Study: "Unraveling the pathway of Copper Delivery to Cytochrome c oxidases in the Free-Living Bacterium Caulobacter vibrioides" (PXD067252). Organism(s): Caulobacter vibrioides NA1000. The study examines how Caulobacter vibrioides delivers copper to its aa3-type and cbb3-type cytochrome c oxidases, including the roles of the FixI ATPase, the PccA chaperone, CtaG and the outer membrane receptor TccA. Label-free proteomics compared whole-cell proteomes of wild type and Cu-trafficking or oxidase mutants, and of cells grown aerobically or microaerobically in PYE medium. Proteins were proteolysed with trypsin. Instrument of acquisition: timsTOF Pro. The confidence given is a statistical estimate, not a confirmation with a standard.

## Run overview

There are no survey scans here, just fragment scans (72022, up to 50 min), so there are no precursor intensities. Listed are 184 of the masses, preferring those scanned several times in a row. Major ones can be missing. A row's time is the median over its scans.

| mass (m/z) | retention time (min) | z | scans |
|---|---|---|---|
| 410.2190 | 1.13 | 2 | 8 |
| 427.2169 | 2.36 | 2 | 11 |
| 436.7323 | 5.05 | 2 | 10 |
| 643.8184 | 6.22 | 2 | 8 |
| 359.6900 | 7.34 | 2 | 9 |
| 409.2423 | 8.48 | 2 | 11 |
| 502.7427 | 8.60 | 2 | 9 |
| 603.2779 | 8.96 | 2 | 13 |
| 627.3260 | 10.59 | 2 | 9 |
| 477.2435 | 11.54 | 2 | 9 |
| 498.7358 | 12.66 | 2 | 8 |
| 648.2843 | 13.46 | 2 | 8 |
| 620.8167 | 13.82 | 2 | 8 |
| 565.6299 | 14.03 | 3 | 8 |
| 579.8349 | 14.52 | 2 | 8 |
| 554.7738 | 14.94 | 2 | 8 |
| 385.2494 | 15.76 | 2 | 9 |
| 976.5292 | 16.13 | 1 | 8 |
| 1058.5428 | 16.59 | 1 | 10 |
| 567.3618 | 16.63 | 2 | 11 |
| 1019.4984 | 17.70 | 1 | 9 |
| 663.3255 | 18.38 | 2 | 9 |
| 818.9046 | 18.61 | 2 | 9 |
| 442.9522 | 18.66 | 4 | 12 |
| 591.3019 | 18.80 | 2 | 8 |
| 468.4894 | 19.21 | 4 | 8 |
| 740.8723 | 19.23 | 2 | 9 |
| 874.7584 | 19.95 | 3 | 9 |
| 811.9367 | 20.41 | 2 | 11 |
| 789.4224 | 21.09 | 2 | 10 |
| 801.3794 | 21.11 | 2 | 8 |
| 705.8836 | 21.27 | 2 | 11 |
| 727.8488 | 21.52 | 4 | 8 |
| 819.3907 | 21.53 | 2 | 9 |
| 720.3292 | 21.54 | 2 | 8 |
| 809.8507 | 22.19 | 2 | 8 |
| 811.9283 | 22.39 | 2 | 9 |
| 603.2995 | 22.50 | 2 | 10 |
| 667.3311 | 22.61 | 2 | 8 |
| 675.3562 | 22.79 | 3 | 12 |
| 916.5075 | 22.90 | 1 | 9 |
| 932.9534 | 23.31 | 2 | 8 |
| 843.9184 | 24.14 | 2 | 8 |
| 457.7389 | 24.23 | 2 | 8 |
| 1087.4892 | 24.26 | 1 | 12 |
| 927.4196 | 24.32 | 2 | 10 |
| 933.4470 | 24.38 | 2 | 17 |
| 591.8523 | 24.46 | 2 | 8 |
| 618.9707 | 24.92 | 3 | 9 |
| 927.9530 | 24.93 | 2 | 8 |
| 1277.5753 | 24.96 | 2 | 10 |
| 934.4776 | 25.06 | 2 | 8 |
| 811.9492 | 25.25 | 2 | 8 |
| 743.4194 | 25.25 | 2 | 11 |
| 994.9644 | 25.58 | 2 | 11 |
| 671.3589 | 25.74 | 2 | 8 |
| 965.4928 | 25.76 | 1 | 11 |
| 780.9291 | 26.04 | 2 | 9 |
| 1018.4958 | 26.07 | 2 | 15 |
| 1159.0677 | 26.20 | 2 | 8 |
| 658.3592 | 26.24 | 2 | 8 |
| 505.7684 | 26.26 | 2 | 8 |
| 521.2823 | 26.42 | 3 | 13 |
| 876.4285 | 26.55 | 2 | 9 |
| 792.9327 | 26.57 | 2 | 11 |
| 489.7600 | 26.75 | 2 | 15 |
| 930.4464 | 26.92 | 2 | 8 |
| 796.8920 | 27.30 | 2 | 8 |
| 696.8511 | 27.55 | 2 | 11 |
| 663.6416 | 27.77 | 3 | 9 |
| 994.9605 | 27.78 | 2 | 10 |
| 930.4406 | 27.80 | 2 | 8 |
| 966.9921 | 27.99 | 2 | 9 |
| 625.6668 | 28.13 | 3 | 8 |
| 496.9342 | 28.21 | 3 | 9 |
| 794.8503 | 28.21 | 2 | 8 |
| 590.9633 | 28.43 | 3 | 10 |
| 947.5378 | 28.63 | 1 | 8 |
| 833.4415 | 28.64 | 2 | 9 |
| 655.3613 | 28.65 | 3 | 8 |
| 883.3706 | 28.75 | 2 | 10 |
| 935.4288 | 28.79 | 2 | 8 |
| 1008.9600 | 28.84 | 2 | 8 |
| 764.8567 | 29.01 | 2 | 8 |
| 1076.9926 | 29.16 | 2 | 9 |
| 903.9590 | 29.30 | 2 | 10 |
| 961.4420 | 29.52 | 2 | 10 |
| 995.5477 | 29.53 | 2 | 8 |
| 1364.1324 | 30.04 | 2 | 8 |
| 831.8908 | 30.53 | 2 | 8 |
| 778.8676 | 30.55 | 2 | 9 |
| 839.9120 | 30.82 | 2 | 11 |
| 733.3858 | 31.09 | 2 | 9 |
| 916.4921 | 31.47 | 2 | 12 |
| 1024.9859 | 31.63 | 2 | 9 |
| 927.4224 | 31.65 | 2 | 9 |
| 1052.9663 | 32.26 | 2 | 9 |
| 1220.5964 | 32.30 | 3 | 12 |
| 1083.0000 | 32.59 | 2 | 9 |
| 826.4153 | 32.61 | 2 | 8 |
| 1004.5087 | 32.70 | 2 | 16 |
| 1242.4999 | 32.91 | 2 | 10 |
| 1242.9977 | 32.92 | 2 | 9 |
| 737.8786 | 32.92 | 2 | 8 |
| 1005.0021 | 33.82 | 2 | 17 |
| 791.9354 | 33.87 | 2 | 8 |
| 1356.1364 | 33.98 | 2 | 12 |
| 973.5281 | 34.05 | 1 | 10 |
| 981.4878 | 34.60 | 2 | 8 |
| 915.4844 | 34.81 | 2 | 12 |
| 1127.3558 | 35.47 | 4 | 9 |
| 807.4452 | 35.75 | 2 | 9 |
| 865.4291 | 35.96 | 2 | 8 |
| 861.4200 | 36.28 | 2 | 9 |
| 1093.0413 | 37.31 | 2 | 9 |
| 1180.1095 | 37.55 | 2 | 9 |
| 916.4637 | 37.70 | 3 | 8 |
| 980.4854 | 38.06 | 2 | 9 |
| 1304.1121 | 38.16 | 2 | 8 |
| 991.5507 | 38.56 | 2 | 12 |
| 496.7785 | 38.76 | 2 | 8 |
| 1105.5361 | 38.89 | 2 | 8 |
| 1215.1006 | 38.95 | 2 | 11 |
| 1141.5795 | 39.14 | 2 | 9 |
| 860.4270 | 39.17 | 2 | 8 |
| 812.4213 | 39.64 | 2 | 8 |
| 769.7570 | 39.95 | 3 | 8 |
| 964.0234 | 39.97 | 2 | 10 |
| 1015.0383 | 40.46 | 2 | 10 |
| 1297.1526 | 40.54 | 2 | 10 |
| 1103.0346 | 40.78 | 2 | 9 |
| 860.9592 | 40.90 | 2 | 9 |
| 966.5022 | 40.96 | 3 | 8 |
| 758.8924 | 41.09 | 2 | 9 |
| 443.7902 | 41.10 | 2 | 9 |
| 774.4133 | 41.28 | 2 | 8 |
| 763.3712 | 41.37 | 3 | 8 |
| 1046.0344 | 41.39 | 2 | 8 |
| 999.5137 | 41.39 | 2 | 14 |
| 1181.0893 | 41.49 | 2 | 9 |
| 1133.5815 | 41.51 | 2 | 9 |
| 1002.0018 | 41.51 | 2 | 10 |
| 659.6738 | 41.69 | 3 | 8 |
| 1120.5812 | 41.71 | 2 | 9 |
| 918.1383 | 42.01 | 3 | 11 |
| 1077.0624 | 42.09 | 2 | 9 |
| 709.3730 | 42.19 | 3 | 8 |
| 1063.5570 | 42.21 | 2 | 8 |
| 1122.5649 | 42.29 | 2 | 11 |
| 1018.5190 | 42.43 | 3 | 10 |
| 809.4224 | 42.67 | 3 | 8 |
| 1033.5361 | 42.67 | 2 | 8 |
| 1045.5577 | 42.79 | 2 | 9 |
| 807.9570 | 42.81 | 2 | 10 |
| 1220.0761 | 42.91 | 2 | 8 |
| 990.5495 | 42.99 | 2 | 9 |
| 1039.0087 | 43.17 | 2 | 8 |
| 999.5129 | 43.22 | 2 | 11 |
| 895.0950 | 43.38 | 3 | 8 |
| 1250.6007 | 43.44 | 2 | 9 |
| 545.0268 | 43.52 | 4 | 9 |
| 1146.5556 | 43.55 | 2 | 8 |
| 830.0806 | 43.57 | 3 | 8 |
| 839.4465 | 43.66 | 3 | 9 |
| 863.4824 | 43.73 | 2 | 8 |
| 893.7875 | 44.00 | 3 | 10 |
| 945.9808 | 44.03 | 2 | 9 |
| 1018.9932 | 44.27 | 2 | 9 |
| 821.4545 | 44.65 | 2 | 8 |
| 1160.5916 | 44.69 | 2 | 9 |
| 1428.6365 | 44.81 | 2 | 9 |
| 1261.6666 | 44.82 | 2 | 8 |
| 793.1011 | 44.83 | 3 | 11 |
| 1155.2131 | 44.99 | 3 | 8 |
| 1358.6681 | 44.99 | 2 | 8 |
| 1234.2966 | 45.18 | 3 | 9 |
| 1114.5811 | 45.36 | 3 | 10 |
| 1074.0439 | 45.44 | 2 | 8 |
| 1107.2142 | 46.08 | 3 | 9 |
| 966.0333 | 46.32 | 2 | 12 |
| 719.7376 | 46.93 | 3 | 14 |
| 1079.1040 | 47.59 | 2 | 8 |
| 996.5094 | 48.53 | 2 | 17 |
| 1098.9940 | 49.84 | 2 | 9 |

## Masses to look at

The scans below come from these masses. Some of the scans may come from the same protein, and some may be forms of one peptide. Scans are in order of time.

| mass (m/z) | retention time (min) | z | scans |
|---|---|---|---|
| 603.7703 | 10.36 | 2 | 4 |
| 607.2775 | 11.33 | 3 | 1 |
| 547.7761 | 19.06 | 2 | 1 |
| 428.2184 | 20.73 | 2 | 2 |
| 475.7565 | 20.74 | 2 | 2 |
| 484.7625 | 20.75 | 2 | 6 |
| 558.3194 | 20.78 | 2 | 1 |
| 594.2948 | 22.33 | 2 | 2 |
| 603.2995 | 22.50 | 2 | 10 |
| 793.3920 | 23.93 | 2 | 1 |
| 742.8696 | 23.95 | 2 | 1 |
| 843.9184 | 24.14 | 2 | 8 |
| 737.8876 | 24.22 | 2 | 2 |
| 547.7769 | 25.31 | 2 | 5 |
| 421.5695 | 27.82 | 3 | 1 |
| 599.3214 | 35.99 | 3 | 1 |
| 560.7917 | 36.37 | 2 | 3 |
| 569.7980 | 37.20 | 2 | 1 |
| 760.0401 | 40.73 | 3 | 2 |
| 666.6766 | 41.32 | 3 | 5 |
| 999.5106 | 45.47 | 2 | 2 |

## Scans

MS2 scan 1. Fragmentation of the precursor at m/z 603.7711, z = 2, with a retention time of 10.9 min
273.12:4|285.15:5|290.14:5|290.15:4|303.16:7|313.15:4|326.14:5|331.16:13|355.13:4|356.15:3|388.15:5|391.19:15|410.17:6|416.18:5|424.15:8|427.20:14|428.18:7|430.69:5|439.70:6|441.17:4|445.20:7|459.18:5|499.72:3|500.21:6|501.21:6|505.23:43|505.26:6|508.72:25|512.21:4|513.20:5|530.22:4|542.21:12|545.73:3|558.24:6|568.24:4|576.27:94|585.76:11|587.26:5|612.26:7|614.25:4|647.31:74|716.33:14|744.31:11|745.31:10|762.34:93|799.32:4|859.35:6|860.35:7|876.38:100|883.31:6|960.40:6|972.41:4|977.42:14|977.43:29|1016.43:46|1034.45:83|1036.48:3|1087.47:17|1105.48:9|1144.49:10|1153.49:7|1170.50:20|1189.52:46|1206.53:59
Peak labels: 290.15 -> y2 +DR | 391.19 -> y3 +T | 505.23 -> y4 +N | 576.27 -> y5 +A | 647.31 -> y6 +A | 762.34 -> y7 +N[Deamidated] | 876.38 -> y8 +N | 977.43 -> y9 +T | 1034.45 -> y10 +G | 1105.48 -> y11 +A | 331.16 -> b4 | 445.20 -> b5 +N | 273.12 -> y2-NH3 | 745.31 -> y7-NH3 | 859.35 -> y8-NH3 | 960.40 -> y9-NH3 | 1016.43 -> y10-H2O | 508.72 -> y10-H2O²⁺ | 1087.47 -> y11-H2O | 313.15 -> b4-H2O | 427.20 -> b5-H2O | 428.18 -> b5-NH3 | 799.32 -> b9-NH3 | 1206.53 -> precursor | 388.15 -> internal-GTNN[Deamidated]
ID: TAGTNN[Deamidated]AANTDR, probability 0.99
Protein: TonB-dependent outer membrane channel HutA (hutA, A0A0H3CA06)

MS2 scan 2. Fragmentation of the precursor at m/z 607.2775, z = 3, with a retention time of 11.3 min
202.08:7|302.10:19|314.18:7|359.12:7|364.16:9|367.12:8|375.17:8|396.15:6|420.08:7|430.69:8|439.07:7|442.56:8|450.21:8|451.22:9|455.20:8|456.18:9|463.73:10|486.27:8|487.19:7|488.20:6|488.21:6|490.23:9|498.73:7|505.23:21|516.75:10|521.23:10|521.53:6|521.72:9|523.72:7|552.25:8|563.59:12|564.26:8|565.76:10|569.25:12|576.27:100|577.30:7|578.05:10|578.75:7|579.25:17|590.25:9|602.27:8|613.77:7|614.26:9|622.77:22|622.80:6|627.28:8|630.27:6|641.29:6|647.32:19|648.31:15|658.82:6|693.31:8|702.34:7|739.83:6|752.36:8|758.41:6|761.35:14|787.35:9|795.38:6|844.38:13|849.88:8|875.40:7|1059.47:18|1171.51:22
Against scan 1, the neutral mass is about 613.28 Da heavier. Shared peaks include that scan's y4, y5 and y6.
Peak labels: 505.23 -> y4 | 576.27 -> y5 +A | 647.32 -> y6 +A | 761.35 -> y7 +N | 875.40 -> y8 +N | 302.10 -> b3 +DGE | 359.12 -> b4 +G | 487.19 -> b5 +Q | 787.35 -> b8 +KTA | 844.38 -> b9 +G | 1059.47 -> b11 +TN | 622.77 -> b13²⁺ +NA | 488.21 -> y4-NH3 | 630.27 -> y6-NH3 | 658.82 -> y13-NH3²⁺ | 521.23 -> b11-H2O²⁺ | 521.72 -> b11-NH3²⁺ | 578.75 -> b12-NH3²⁺ | 613.77 -> b13-H2O²⁺ | 614.26 -> b13-NH3²⁺
ID: DGEGQKTAGTNNAANTDR, probability 0.99
Protein: TonB-dependent outer membrane channel HutA (hutA, A0A0H3CA06)

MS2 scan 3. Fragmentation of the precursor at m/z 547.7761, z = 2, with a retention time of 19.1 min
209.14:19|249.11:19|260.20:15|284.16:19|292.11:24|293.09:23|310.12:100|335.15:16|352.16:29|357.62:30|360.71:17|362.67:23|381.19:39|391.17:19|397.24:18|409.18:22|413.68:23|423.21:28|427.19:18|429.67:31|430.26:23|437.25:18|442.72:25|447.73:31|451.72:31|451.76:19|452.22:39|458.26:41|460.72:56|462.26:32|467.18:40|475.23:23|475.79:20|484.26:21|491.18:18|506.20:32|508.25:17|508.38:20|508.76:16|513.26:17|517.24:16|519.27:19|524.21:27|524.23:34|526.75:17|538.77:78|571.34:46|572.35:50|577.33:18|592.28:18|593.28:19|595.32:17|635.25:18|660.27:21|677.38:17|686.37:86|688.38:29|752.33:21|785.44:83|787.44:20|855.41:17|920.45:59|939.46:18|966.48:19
Peak labels: 260.20 -> y2 +LK | 458.26 -> y4 +DT[Dehydrated] | 571.34 -> y5 +L | 686.37 -> y6 +D | 785.44 -> y7 +V | 519.27 -> y9²⁺ +DH | 310.12 -> b3 +GDH | 409.18 -> b4 +V | 524.21 -> b5 +D | 752.33 -> b7 +LD | 292.11 -> b3-H2O | 506.20 -> b5-H2O | 381.19 -> a4 | 538.77 -> precursor-H2O²⁺
ID: GDHVDLDT[Dehydrated]LK, probability 0.85; else another sequence or form, probability 0.15
Protein: TonB-dependent outer membrane channel HutA (hutA, A0A0H3CA06)

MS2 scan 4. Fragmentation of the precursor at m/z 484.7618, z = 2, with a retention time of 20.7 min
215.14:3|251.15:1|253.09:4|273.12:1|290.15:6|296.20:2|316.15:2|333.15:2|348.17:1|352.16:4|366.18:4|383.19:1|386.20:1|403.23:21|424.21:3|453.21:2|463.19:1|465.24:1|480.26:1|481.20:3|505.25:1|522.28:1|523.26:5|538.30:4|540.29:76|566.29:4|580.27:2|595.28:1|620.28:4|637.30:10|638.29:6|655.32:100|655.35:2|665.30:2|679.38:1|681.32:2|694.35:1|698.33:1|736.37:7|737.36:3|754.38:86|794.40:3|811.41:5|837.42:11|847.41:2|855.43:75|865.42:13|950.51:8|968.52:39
Peak labels: 290.15 -> y2 +DR | 403.23 -> y3 +L | 540.29 -> y4 +H | 655.32 -> y5 +D | 754.38 -> y6 +V | 855.43 -> y7 +T | 215.14 -> b2 +LT | 566.29 -> b5 +VDH | 679.38 -> b6 +L | 794.40 -> b7 +D | 273.12 -> y2-NH3 | 386.20 -> y3-NH3 | 522.28 -> y4-H2O | 523.26 -> y4-NH3 | 638.29 -> y5-NH3 | 736.37 -> y6-H2O | 737.36 -> y6-NH3 | 837.42 -> y7-H2O | 296.20 -> b3-H2O | 538.30 -> a5 | 968.52 -> precursor | 251.15 -> internal-HL | 253.09 -> internal-DH | 316.15 -> internal-TVD | 352.16 -> internal-VDH | 366.18 -> internal-DHL | 453.21 -> internal-TVDH | 465.24 -> internal-VDHL | 481.20 -> internal-DHLD
ID: LTVDHLDR, probability 0.99
Protein: TonB-dependent outer membrane channel HutA (hutA, A0A0H3CA06)

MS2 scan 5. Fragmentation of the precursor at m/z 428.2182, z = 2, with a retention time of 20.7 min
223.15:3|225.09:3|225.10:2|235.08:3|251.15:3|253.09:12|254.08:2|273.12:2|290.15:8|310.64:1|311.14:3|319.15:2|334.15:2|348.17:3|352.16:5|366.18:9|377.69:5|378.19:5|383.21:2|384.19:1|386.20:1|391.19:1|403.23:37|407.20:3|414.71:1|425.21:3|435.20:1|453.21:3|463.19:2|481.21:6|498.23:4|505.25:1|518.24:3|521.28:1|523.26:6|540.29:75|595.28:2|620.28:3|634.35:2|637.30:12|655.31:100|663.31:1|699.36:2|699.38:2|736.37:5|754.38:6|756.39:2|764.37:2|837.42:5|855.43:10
Relative to scan 4, this peptide measures about 113.09 Da lighter. Shared peaks include that scan's y2, y3, y4, y5 and y6. Moved by the same mass: scan 4's b5 to 453.21 (b4 here).
Peak labels: 290.15 -> y2 +DR | 403.23 -> y3 +L | 540.29 -> y4 +H | 655.31 -> y5 +D | 754.38 -> y6 +V | 377.69 -> y6²⁺ | 453.21 -> b4 | 273.12 -> y2-NH3 | 386.20 -> y3-NH3 | 523.26 -> y4-NH3 | 637.30 -> y5-H2O | 319.15 -> y5-H2O²⁺ | 736.37 -> y6-H2O | 435.20 -> b4-H2O | 663.31 -> b6-H2O | 425.21 -> a4 | 855.43 -> precursor | 223.15 -> internal-HL-CO | 225.10 -> internal-DH-CO | 251.15 -> internal-HL | 253.09 -> internal-DH | 352.16 -> internal-VDH | 366.18 -> internal-DHL | 481.21 -> internal-DHLD
ID: TVDHLDR, probability 0.99
Protein: TonB-dependent outer membrane channel HutA (hutA, A0A0H3CA06)

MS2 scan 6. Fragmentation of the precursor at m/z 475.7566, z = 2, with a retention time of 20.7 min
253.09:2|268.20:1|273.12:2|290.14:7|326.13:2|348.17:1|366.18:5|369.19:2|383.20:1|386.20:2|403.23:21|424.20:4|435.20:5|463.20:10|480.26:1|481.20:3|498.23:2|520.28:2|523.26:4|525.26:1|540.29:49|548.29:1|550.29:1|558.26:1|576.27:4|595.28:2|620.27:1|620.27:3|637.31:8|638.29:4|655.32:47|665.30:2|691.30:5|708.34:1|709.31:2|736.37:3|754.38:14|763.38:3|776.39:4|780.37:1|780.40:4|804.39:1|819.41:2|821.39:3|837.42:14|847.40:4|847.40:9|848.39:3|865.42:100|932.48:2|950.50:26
Against scan 4, this peptide measures about 18.01 Da lighter. Recurring here: scan 4's y2, y3, y4, y5 and y6. Moved by the same mass: scan 4's b5 to 548.29, b7 to 776.39, y7 to 837.42.
Peak labels: 290.14 -> y2 +DR | 403.23 -> y3 +L | 540.29 -> y4 +H | 655.32 -> y5 +D | 754.38 -> y6 +V | 837.42 -> y7 +T[Dehydrated] | 548.29 -> b5 | 776.39 -> b7 +LD | 273.12 -> y2-NH3 | 386.20 -> y3-NH3 | 523.26 -> y4-NH3 | 637.31 -> y5-H2O | 638.29 -> y5-NH3 | 736.37 -> y6-H2O | 819.41 -> y7-H2O | 268.20 -> a3 | 950.50 -> precursor | 253.09 -> internal-DH | 366.18 -> internal-DHL | 435.20 -> internal-T[Dehydrated]VDH | 481.20 -> internal-DHLD
ID: LT[Dehydrated]VDHLDR, probability 0.90
Protein: TonB-dependent outer membrane channel HutA (hutA, A0A0H3CA06)

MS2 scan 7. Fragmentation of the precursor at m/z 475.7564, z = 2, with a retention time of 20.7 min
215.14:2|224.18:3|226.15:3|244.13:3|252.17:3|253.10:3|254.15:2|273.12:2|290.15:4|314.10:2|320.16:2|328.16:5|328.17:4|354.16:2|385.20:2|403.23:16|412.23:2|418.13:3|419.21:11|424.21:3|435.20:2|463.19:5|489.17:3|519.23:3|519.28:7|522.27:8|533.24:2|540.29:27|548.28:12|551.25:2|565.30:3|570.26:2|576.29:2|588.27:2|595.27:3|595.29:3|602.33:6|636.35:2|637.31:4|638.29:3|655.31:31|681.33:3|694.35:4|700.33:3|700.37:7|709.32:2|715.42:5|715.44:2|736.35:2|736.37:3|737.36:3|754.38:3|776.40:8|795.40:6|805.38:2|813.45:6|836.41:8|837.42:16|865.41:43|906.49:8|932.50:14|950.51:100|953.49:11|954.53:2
Same precursor as scan 6 and at about the same time. Recurring here: that scan's b5, b7, y2, y3, y4, y5, y6 and y7.
Peak labels: 290.15 -> y2 +DR | 403.23 -> y3 +L | 540.29 -> y4 +H | 655.31 -> y5 +D | 328.16 -> y5²⁺ | 754.38 -> y6 +V | 837.42 -> y7 +T[Dehydrated] | 419.21 -> y7²⁺ | 548.28 -> b5 | 776.40 -> b7 +LD | 273.12 -> y2-NH3 | 522.27 -> y4-H2O | 638.29 -> y5-NH3 | 736.37 -> y6-H2O | 737.36 -> y6-NH3 | 950.51 -> precursor | 435.20 -> internal-T[Dehydrated]VDH
ID: LT[Dehydrated]VDHLDR, probability 0.90
Protein: TonB-dependent outer membrane channel HutA (hutA, A0A0H3CA06)

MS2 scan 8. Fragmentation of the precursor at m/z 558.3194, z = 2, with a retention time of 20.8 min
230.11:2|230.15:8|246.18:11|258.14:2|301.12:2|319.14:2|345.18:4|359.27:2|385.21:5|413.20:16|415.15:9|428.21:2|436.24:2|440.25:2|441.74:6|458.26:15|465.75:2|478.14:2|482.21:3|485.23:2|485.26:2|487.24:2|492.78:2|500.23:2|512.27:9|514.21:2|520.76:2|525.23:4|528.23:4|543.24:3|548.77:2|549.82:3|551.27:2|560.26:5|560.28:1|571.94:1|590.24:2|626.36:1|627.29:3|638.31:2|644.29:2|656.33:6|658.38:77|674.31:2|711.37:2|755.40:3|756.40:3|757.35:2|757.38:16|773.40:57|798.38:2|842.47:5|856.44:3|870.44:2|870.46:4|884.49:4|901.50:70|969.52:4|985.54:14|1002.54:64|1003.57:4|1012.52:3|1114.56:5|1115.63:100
Peak labels: 246.18 -> y2 +VK | 359.27 -> y3 +I | 658.38 -> y6 +PSD | 773.40 -> y7 +D | 901.50 -> y8 +K | 1002.54 -> y9 +T | 458.26 -> b4 | 757.38 -> b7 +PSD | 870.46 -> b8 +I | 969.52 -> b9 +V | 485.26 -> b9²⁺ | 755.40 -> y7-H2O | 884.49 -> y8-NH3 | 985.54 -> y9-NH3 | 492.78 -> y9-H2O²⁺ | 440.25 -> b4-H2O | 1115.63 -> precursor | 230.15 -> internal-TK | 345.18 -> internal-TKD | 413.20 -> internal-PSDI | 415.15 -> internal-DPSD | 428.21 -> internal-KDPS | 512.27 -> internal-PSDIV
ID: ITKDPSDIVK, probability 0.99
Protein: TonB-dependent outer membrane channel HutA (hutA, A0A0H3CA06)

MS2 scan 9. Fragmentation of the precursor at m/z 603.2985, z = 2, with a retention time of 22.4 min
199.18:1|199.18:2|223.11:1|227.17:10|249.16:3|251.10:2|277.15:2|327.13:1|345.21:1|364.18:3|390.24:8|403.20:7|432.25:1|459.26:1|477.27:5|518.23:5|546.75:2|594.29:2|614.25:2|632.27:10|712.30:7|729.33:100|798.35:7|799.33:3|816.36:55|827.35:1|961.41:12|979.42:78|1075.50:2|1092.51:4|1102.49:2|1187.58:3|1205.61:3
Peak labels: 403.20 -> y3 +NNR | 518.23 -> y4 +D | 632.27 -> y5 +N | 729.33 -> y6 +P | 816.36 -> y7 +S | 979.42 -> y8 +Y | 1092.51 -> y9 +I | 546.75 -> y9²⁺ | 227.17 -> b2 +LI | 390.24 -> b3 +Y | 477.27 -> b4 +S | 712.30 -> y6-NH3 | 798.35 -> y7-H2O | 799.33 -> y7-NH3 | 961.41 -> y8-H2O | 459.26 -> b4-H2O | 199.18 -> a2 | 594.29 -> precursor-H2O²⁺ | 223.11 -> internal-YS-CO | 249.16 -> internal-IY-CO | 251.10 -> internal-YS | 277.15 -> internal-IY | 327.13 -> internal-PND | 364.18 -> internal-IYS
ID: LIYSPNDNNR, probability 0.99
Protein: TonB-dependent outer membrane channel HutA (hutA, A0A0H3CA06)

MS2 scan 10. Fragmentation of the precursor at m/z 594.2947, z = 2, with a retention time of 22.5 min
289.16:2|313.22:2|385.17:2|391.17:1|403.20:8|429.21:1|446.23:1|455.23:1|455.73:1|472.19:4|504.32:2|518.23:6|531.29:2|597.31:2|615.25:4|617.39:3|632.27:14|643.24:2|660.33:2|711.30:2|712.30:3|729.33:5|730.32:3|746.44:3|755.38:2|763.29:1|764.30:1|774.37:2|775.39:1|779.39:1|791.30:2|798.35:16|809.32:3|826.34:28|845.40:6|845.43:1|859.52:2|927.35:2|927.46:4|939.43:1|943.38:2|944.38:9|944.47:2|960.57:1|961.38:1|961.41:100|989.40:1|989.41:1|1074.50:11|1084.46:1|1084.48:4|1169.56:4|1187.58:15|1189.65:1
Relative to scan 9, this peptide measures about 18.01 Da lighter. The peaks in common include scan 9's y3, y4, y5 and y6. Moved by the same mass: scan 9's y7 to 798.35, y8 to 961.41, y9 to 1074.50.
Peak labels: 289.16 -> y2 +NR | 403.20 -> y3 +N | 518.23 -> y4 +D | 632.27 -> y5 +N | 729.33 -> y6 +P | 798.35 -> y7 +S[Dehydrated] | 961.41 -> y8 +Y | 1074.50 -> y9 +I | 615.25 -> y5-NH3 | 712.30 -> y6-NH3 | 944.38 -> y8-NH3 | 1187.58 -> precursor
ID: LIYS[Dehydrated]PNDNNR, probability 0.90
Protein: TonB-dependent outer membrane channel HutA (hutA, A0A0H3CA06)

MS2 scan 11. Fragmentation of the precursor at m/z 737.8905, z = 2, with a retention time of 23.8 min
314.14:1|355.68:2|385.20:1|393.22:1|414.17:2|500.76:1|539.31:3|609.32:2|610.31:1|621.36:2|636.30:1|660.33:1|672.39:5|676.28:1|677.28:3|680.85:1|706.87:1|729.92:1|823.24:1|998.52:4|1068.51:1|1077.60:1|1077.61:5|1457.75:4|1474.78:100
Peak labels: 672.39 -> y5 | 998.52 -> y8 +PND | 385.20 -> y6-H2O²⁺ | 1068.51 -> y9-NH3 | 1474.78 -> precursor
ID: LIYSPNDNNRIR, probability 0.60; else another sequence or form, probability 0.40
Protein: TonB-dependent outer membrane channel HutA (hutA, A0A0H3CA06), if the peptide is right

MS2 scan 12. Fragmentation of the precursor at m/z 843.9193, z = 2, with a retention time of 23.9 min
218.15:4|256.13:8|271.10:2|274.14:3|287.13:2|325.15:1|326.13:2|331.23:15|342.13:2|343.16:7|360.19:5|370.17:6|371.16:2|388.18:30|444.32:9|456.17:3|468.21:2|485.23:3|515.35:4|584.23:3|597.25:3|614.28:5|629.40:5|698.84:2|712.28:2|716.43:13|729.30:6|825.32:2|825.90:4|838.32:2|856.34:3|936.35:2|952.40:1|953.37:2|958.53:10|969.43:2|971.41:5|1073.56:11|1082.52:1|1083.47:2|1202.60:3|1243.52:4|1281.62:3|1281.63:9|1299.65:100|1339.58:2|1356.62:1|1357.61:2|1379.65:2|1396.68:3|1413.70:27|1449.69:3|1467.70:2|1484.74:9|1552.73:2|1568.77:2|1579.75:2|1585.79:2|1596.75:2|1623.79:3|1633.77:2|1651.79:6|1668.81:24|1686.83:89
Peak labels: 218.15 -> y2 +AK | 331.23 -> y3 +L | 444.32 -> y4 +I | 515.35 -> y5 +A | 629.40 -> y6 +N | 716.43 -> y7 +S | 958.53 -> y9 +NQ | 1073.56 -> y10 +D | 1202.60 -> y11 +E | 1299.65 -> y12 +P | 1413.70 -> y13 +N | 1484.74 -> y14 +A | 1585.79 -> y15 +T | 274.14 -> b3 +TTA | 388.18 -> b4 +N | 485.23 -> b5 +P | 614.28 -> b6 +E | 729.30 -> b7 +D | 971.41 -> b9 +NQ | 1243.52 -> b12 +SNA | 1356.62 -> b13 +I | 1281.63 -> y12-H2O | 1396.68 -> y13-NH3 | 698.84 -> y13-NH3²⁺ | 1467.70 -> y14-NH3 | 1568.77 -> y15-NH3 | 256.13 -> b3-H2O | 370.17 -> b4-H2O | 371.16 -> b4-NH3 | 468.21 -> b5-NH3 | 597.25 -> b6-NH3 | 712.28 -> b7-NH3 | 1339.58 -> b13-NH3 | 360.19 -> a4 | 1686.83 -> precursor | 287.13 -> internal-TAN | 342.13 -> internal-PED | 456.17 -> internal-NPED | 584.23 -> internal-PEDNQ | 1357.61 -> b13 iso1
ID: TTANPEDNQSNAILAK, probability 0.99
Protein: TonB-dependent outer membrane channel HutA (hutA, A0A0H3CA06)

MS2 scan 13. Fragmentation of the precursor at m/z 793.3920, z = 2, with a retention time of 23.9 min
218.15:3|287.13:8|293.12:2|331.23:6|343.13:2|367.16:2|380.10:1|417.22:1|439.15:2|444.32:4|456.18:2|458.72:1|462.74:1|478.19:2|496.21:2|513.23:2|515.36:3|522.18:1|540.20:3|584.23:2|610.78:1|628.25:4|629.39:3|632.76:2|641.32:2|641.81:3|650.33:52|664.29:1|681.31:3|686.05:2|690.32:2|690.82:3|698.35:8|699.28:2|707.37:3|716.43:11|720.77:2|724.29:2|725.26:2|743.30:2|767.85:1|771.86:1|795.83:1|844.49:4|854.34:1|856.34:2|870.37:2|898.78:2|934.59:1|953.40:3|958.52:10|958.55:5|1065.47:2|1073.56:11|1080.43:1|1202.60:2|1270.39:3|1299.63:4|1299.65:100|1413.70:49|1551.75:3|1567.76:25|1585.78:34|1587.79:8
Compared with scan 12, this peptide measures about 101.05 Da lighter. Recurring here: that scan's y5, y6, y7, y9, y10, y11, y12 and y13. Moved by the same mass: that scan's b4 to 287.13 (b3 here), b6 to 513.23 (b5 here), b7 to 628.25 (b6 here), b9 to 870.37 (b8 here).
Peak labels: 218.15 -> y2 +AK | 331.23 -> y3 +L | 444.32 -> y4 +I | 515.36 -> y5 +A | 629.39 -> y6 +N | 716.43 -> y7 +S | 844.49 -> y8 +Q | 958.55 -> y9 +N | 1073.56 -> y10 +D | 1202.60 -> y11 +E | 1299.65 -> y12 +P | 650.33 -> y12²⁺ | 1413.70 -> y13 +N | 287.13 -> b3 +TAN | 513.23 -> b5 +PE | 628.25 -> b6 +D | 870.37 -> b8 +NQ | 641.32 -> y12-H2O²⁺ | 641.81 -> y12-NH3²⁺ | 698.35 -> y13-H2O²⁺ | 367.16 -> b4-NH3 | 496.21 -> b5-NH3 | 724.29 -> b7-H2O | 725.26 -> b7-NH3 | 1585.78 -> precursor | 584.23 -> internal-PEDNQ
ID: TANPEDNQSNAILAK, probability 0.99
Protein: TonB-dependent outer membrane channel HutA (hutA, A0A0H3CA06)

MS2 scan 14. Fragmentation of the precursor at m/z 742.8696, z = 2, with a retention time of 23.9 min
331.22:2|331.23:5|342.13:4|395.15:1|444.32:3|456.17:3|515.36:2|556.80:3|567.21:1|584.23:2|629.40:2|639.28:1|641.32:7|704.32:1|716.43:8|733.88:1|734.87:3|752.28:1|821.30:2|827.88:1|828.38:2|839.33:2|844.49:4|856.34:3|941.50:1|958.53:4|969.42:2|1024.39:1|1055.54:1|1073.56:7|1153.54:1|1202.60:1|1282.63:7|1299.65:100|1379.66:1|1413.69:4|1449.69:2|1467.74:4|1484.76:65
Against scan 13, the neutral mass is about 101.04 Da lighter. The peaks in common include that scan's y6, y7, y8, y9, y10, y11, y12 and y13.
Peak labels: 331.23 -> y3 +LAK | 444.32 -> y4 +I | 515.36 -> y5 +A | 629.40 -> y6 +N | 716.43 -> y7 +S | 844.49 -> y8 +Q | 958.53 -> y9 +N | 1073.56 -> y10 +D | 1202.60 -> y11 +E | 1299.65 -> y12 +P | 1413.69 -> y13 +N | 856.34 -> b8 | 941.50 -> y9-NH3 | 1055.54 -> y10-H2O | 1282.63 -> y12-NH3 | 641.32 -> y12-H2O²⁺ | 395.15 -> b4-NH3 | 752.28 -> b7-NH3 | 1024.39 -> b10-NH3 | 342.13 -> internal-PED | 456.17 -> internal-NPED | 584.23 -> internal-PEDNQ
ID: ANPEDNQSNAILAK, probability 0.99
Protein: TonB-dependent outer membrane channel HutA (hutA, A0A0H3CA06)

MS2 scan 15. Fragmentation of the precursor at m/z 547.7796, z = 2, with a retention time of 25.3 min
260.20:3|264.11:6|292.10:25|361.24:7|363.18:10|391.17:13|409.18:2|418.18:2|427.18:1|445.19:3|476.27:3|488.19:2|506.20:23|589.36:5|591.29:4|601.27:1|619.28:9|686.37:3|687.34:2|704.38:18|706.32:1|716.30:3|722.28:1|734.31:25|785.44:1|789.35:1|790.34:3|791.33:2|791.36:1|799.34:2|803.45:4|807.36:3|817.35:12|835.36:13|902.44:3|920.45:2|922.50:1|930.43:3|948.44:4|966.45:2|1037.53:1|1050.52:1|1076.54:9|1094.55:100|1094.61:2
Peak labels: 260.20 -> y2 +LK | 361.24 -> y3 +T | 476.27 -> y4 +D | 589.36 -> y5 +L | 704.38 -> y6 +D | 803.45 -> y7 +V | 1037.53 -> y9 +D[Dehydrated]H | 292.10 -> b3 +GD[Dehydrated]H | 391.17 -> b4 +V | 506.20 -> b5 +D | 619.28 -> b6 +L | 734.31 -> b7 +D | 835.36 -> b8 +T | 418.18 -> b8²⁺ | 948.44 -> b9 +L | 686.37 -> y6-H2O | 785.44 -> y7-H2O | 922.50 -> y8-H2O | 488.19 -> b5-H2O | 601.27 -> b6-H2O | 716.30 -> b7-H2O | 817.35 -> b8-H2O | 409.18 -> b8-H2O²⁺ | 930.43 -> b9-H2O | 264.11 -> a3 | 363.18 -> a4 | 591.29 -> a6 | 706.32 -> a7 | 807.36 -> a8 | 920.45 -> a9 | 1094.55 -> precursor | 445.19 -> internal-DLDT
ID: GD[Dehydrated]HVDLDTLK, probability 0.80; else another sequence or form, probability 0.20
Protein: TonB-dependent outer membrane channel HutA (hutA, A0A0H3CA06), if the peptide is right

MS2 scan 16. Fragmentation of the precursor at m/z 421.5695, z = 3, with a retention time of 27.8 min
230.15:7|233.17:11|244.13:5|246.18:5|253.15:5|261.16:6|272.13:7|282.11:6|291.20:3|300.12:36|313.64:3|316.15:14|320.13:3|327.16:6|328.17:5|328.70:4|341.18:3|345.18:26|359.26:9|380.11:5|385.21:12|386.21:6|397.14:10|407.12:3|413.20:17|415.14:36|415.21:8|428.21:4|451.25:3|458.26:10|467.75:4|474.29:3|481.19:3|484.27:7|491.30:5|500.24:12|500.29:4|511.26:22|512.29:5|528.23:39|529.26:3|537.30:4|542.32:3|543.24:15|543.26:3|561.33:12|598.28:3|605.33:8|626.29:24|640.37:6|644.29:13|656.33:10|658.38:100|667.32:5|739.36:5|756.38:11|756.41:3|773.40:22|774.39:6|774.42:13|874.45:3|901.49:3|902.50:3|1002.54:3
Compared with scan 8, the neutral mass is about 147.06 Da heavier. Shared peaks include scan 8's y2, y3, y6, y7, y8 and y9. Shifted by that mass: that scan's b4 to 605.33 (b5 here).
Peak labels: 246.18 -> y2 +VK | 359.26 -> y3 +I | 474.29 -> y4 +D | 561.33 -> y5 +S | 658.38 -> y6 +P | 773.40 -> y7 +D | 901.49 -> y8 +K | 451.25 -> y8²⁺ | 1002.54 -> y9 +T | 261.16 -> b2 +FI | 605.33 -> b5 +TKD | 640.37 -> y6-H2O | 756.38 -> y7-NH3 | 386.21 -> b7-H2O²⁺ | 233.17 -> a2 | 300.12 -> internal-DPS | 316.15 -> internal-SDI | 327.16 -> internal-TKD-H2O | 341.18 -> internal-KDP | 345.18 -> internal-TKD | 415.14 -> internal-DPSD | 428.21 -> internal-KDPS | 458.26 -> internal-ITKD
ID: FITKDPSDIVK, probability 0.99
Protein: TonB-dependent outer membrane channel HutA (hutA, A0A0H3CA06)

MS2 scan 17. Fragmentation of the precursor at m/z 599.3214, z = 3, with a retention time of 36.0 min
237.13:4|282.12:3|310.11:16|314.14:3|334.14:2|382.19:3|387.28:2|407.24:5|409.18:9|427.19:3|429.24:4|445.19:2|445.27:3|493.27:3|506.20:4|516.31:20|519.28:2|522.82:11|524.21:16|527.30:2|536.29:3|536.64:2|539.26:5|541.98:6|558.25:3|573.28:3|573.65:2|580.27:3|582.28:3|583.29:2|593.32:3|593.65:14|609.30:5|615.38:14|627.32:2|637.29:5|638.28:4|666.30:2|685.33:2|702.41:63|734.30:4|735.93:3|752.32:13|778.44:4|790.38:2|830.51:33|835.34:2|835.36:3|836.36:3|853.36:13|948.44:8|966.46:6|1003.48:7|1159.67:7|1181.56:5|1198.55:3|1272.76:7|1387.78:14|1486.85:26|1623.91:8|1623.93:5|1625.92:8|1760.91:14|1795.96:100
Against scan 3, the neutral mass is about 701.40 Da heavier. Recurring here: scan 3's b3, b4, b5 and b7. Shifted by that mass: that scan's y4 to 1159.67 (y10 here), y5 to 1272.76 (y11 here), y6 to 1387.78 (y12 here), y7 to 1486.85 (y13 here).
Peak labels: 387.28 -> y3 +IVR | 516.31 -> y4 +E | 615.38 -> y5 +V | 702.41 -> y6 +S | 830.51 -> y7 +K | 522.82 -> y9²⁺ +TL | 1159.67 -> y10 +D | 1272.76 -> y11 +L | 1387.78 -> y12 +D | 1486.85 -> y13 +V | 1623.91 -> y14 +H | 541.98 -> y14³⁺ | 310.11 -> b3 +GDH | 409.18 -> b4 +V | 524.21 -> b5 +D | 637.29 -> b6 +L | 752.32 -> b7 +D | 853.36 -> b8 +T | 427.19 -> b8²⁺ | 966.46 -> b9 +L | 1181.56 -> b11 +KS | 407.24 -> y7-NH3²⁺ | 506.20 -> b5-H2O | 734.30 -> b7-H2O | 835.36 -> b8-H2O | 948.44 -> b9-H2O | 539.26 -> b10-NH3²⁺ | 582.28 -> b11-H2O²⁺ | 282.12 -> a3 | 609.30 -> a6 | 593.32 -> precursor-H2O³⁺ | 593.65 -> precursor-NH3³⁺ | 1795.96 -> precursor | 237.13 -> internal-HV | 836.36 -> b8-H2O iso1
ID: GDHVDLDTLKSVEIVR, probability 0.99
Protein: TonB-dependent outer membrane channel HutA (hutA, A0A0H3CA06)

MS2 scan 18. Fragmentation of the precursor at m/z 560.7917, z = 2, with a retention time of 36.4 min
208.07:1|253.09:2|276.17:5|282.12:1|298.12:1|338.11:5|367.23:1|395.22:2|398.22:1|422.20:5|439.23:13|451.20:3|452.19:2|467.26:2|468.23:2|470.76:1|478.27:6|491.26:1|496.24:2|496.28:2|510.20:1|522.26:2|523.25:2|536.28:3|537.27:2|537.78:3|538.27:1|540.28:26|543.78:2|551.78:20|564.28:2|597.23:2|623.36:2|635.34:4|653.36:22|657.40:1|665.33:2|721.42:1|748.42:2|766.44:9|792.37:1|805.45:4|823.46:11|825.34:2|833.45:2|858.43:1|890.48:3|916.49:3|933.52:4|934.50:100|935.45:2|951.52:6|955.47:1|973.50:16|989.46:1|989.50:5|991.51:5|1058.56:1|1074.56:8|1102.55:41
Peak labels: 276.17 -> y2 +TR | 439.23 -> y3 +Y | 540.28 -> y4 +T | 653.36 -> y5 +L | 766.44 -> y6 +L | 823.46 -> y7 +G | 934.50 -> y8 +E[Dehydrated] | 298.12 -> b2 +WE[Dehydrated] | 422.20 -> y3-NH3 | 522.26 -> y4-H2O | 523.25 -> y4-NH3 | 805.45 -> y7-H2O | 916.49 -> y8-H2O | 551.78 -> precursor-H2O²⁺ | 395.22 -> internal-E[Dehydrated]GLL
ID: WE[Dehydrated]GLLTYTR, probability 0.90
Protein: TonB-dependent outer membrane channel HutA (hutA, A0A0H3CA06) (or a close relative)

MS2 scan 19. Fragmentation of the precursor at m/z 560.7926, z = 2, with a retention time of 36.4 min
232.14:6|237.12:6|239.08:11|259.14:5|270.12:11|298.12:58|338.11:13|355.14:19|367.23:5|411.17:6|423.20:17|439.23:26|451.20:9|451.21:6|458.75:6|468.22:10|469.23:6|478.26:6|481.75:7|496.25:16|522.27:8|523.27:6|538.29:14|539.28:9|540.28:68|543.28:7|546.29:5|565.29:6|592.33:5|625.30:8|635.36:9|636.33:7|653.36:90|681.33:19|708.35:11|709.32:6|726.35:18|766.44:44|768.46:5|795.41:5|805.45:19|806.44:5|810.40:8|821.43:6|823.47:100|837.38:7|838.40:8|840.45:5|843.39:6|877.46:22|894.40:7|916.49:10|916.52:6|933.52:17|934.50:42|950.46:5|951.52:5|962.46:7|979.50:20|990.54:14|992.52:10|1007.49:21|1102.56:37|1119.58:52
Peak labels: 439.23 -> y3 +YTR | 540.28 -> y4 +T | 653.36 -> y5 +L | 766.44 -> y6 +L | 823.47 -> y7 +G | 934.50 -> y8 +Q[Ammonia-loss] | 298.12 -> b2 +WQ[Ammonia-loss] | 468.22 -> b4 +GL | 259.14 -> y2-NH3 | 522.27 -> y4-H2O | 635.36 -> y5-H2O | 805.45 -> y7-H2O | 806.44 -> y7-NH3 | 916.49 -> y8-H2O | 458.75 -> y8-H2O²⁺ | 338.11 -> b3-NH3 | 451.20 -> b4-NH3 | 270.12 -> a2
ID: WQ[Ammonia-loss]GLLTYTR, probability 0.70; else another sequence or form, probability 0.30
Protein: TonB-dependent outer membrane channel HutA (hutA, A0A0H3CA06), if the peptide is right

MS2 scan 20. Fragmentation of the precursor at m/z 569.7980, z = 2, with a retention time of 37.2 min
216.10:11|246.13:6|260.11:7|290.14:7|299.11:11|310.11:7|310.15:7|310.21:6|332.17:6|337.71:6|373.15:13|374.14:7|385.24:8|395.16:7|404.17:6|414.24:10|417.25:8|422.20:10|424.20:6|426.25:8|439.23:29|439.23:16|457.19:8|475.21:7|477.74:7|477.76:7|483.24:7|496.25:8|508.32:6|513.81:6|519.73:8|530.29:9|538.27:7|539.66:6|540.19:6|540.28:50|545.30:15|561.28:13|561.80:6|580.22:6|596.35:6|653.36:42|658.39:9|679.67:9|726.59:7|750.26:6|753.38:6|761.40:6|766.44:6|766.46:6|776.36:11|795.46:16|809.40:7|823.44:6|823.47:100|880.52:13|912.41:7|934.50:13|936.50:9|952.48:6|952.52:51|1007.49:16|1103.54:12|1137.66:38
Compared with scan 18, this peptide measures about 18.01 Da heavier. Shared peaks include scan 18's y3, y4, y5, y6 and y7. Shifted by that mass: scan 18's y8 to 952.52.
Peak labels: 439.23 -> y3 +YTR | 540.28 -> y4 +T | 653.36 -> y5 +L | 766.44 -> y6 +L | 823.47 -> y7 +G | 952.52 -> y8 +E | 373.15 -> b3 +WEG | 422.20 -> y3-NH3 | 934.50 -> y8-H2O | 561.28 -> precursor-NH3²⁺ | 385.24 -> internal-GLLT
ID: WEGLLTYTR, probability 0.99
Protein: TonB-dependent outer membrane channel HutA (hutA, A0A0H3CA06) (or a close relative)

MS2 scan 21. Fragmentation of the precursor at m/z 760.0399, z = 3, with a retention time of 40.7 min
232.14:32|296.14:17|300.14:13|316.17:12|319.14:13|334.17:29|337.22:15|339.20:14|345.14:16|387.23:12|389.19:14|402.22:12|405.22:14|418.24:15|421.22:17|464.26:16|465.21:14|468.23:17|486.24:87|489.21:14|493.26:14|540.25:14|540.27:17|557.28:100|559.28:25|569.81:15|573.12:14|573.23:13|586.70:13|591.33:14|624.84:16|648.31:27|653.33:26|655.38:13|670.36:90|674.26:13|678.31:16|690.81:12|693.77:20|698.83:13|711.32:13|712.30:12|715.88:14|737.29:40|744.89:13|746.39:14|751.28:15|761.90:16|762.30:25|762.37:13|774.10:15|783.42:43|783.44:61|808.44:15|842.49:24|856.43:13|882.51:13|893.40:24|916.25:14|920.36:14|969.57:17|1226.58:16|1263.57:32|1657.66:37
Peak labels: 232.14 -> y2 +GR | 486.24 -> y5 +GQS[Dehydrated] | 557.28 -> y6 +A | 670.36 -> y7 +L | 783.44 -> y8 +L | 882.51 -> y9 +V | 334.17 -> b3 +IGY | 405.22 -> b4 +A | 678.31 -> b7 +SAD | 893.40 -> b9 +QS | 468.23 -> y5-H2O | 540.25 -> y6-NH3 | 653.33 -> y7-NH3 | 316.17 -> b3-H2O | 345.14 -> internal-ASAD
ID: IGYASADQSWTESVLLAGQS[Dehydrated]GR, probability 0.85; else another sequence or form, probability 0.15
Protein: TonB-dependent outer membrane channel HutA (hutA, A0A0H3CA06)

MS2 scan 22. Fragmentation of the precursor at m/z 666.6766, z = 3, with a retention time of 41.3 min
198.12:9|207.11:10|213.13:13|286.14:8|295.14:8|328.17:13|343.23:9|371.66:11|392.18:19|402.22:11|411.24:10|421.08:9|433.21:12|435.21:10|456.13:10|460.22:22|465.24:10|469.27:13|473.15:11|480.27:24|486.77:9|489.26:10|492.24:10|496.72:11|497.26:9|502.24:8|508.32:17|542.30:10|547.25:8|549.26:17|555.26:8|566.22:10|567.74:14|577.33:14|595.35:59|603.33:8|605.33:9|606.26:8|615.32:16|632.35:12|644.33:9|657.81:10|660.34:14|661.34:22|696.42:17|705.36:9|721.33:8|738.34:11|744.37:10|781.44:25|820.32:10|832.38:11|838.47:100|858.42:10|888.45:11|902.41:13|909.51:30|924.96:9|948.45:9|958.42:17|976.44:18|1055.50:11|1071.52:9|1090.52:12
Peak labels: 595.35 -> y5 | 781.44 -> y7 +SV | 838.47 -> y8 +G | 909.51 -> y9 +A | 615.32 -> y19³⁺ | 660.34 -> b7 | 976.44 -> b11 | 577.33 -> y5-H2O | 661.34 -> y14-NH3²⁺ | 295.14 -> b4-H2O | 958.42 -> b11-H2O | 1071.52 -> b12-H2O | 198.12 -> a3 | 948.45 -> a11 | 286.14 -> internal-DGL
ID: GPASALYGSDGLAGSVSFITK, probability 0.90
Protein: TonB-dependent outer membrane channel HutA (hutA, A0A0H3CA06)

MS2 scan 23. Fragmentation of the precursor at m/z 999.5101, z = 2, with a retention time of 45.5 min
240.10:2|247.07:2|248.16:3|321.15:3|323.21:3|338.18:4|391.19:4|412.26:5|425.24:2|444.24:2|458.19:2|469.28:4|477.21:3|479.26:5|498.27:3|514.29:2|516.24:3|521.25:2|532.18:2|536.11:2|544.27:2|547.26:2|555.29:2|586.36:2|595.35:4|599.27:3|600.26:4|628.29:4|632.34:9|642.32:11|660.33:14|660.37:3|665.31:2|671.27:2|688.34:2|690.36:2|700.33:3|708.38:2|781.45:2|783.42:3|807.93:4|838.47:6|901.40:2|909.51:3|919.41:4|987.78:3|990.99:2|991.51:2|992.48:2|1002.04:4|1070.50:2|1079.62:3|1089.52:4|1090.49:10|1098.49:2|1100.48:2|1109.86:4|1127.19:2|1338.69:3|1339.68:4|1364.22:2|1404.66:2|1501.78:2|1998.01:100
The same neutral mass as scan 22, at another charge, but 4 min later. Recurring here: that scan's b7, y5, y7, y8 and y9.
Peak labels: 248.16 -> y2 +TK | 595.35 -> y5 +SFI | 781.45 -> y7 +SV | 838.47 -> y8 +G | 909.51 -> y9 +A | 1079.62 -> y11 +GL | 1338.69 -> y14 +GSD | 1501.78 -> y15 +Y | 807.93 -> y16²⁺ +L | 660.33 -> b7 | 919.41 -> b10 +GSD | 1089.52 -> b12 +GL | 632.34 -> y13-H2O²⁺ | 479.26 -> b6-H2O | 642.32 -> b7-H2O | 901.40 -> b10-H2O | 990.99 -> precursor-NH3²⁺ | 1339.68 -> y14 iso1
ID: GPASALYGSDGLAGSVSFITK, probability 0.90
Protein: TonB-dependent outer membrane channel HutA (hutA, A0A0H3CA06)

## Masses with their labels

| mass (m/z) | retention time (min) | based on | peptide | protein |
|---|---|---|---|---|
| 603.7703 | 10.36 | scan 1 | TAGTNN[Deamidated]AANTDR | hutA |
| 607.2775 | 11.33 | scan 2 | DGEGQKTAGTNNAANTDR | hutA |
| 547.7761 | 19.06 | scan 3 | GDHVDLDT[Dehydrated]LK | hutA |
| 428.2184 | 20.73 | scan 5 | TVDHLDR | hutA |
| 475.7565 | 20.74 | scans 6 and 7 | LT[Dehydrated]VDHLDR | hutA |
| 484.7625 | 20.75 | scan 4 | LTVDHLDR | hutA |
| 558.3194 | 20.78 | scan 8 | ITKDPSDIVK | hutA |
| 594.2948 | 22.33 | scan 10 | LIYS[Dehydrated]PNDNNR | hutA |
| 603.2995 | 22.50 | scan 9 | LIYSPNDNNR | hutA |
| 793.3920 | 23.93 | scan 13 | TANPEDNQSNAILAK | hutA |
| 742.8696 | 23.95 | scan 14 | ANPEDNQSNAILAK | hutA |
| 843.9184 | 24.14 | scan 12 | TTANPEDNQSNAILAK | hutA |
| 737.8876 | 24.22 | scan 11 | LIYSPNDNNRIR (uncertain) | hutA, if the peptide is right |
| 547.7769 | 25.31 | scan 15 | GD[Dehydrated]HVDLDTLK (uncertain) | hutA, if the peptide is right |
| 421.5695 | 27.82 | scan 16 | FITKDPSDIVK | hutA |
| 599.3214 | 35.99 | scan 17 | GDHVDLDTLKSVEIVR | hutA |
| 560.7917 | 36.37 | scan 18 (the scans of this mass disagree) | WE[Dehydrated]GLLTYTR | hutA (or a close relative) |
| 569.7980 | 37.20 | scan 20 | WEGLLTYTR | hutA (or a close relative) |
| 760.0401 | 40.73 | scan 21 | IGYASADQSWTESVLLAGQS[Dehydrated]GR | hutA |
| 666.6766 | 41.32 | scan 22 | GPASALYGSDGLAGSVSFITK | hutA |
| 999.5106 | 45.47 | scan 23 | GPASALYGSDGLAGSVSFITK | hutA |

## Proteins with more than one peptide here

- Scans 1, 2, 3, 4, 5, 6, 7, 8, 9, 10, 12, 13, 14, 16, 17, 18, 20, 21, 22 and 23: 15 peptides of TonB-dependent outer membrane channel HutA (hutA, A0A0H3CA06). These scans cover residues 140-183, 194-224, 226-269 and 272-279 of its 733 residues. 1 of the peptides could also come from a close relative. Scans 11, 15 and 19 may belong here too.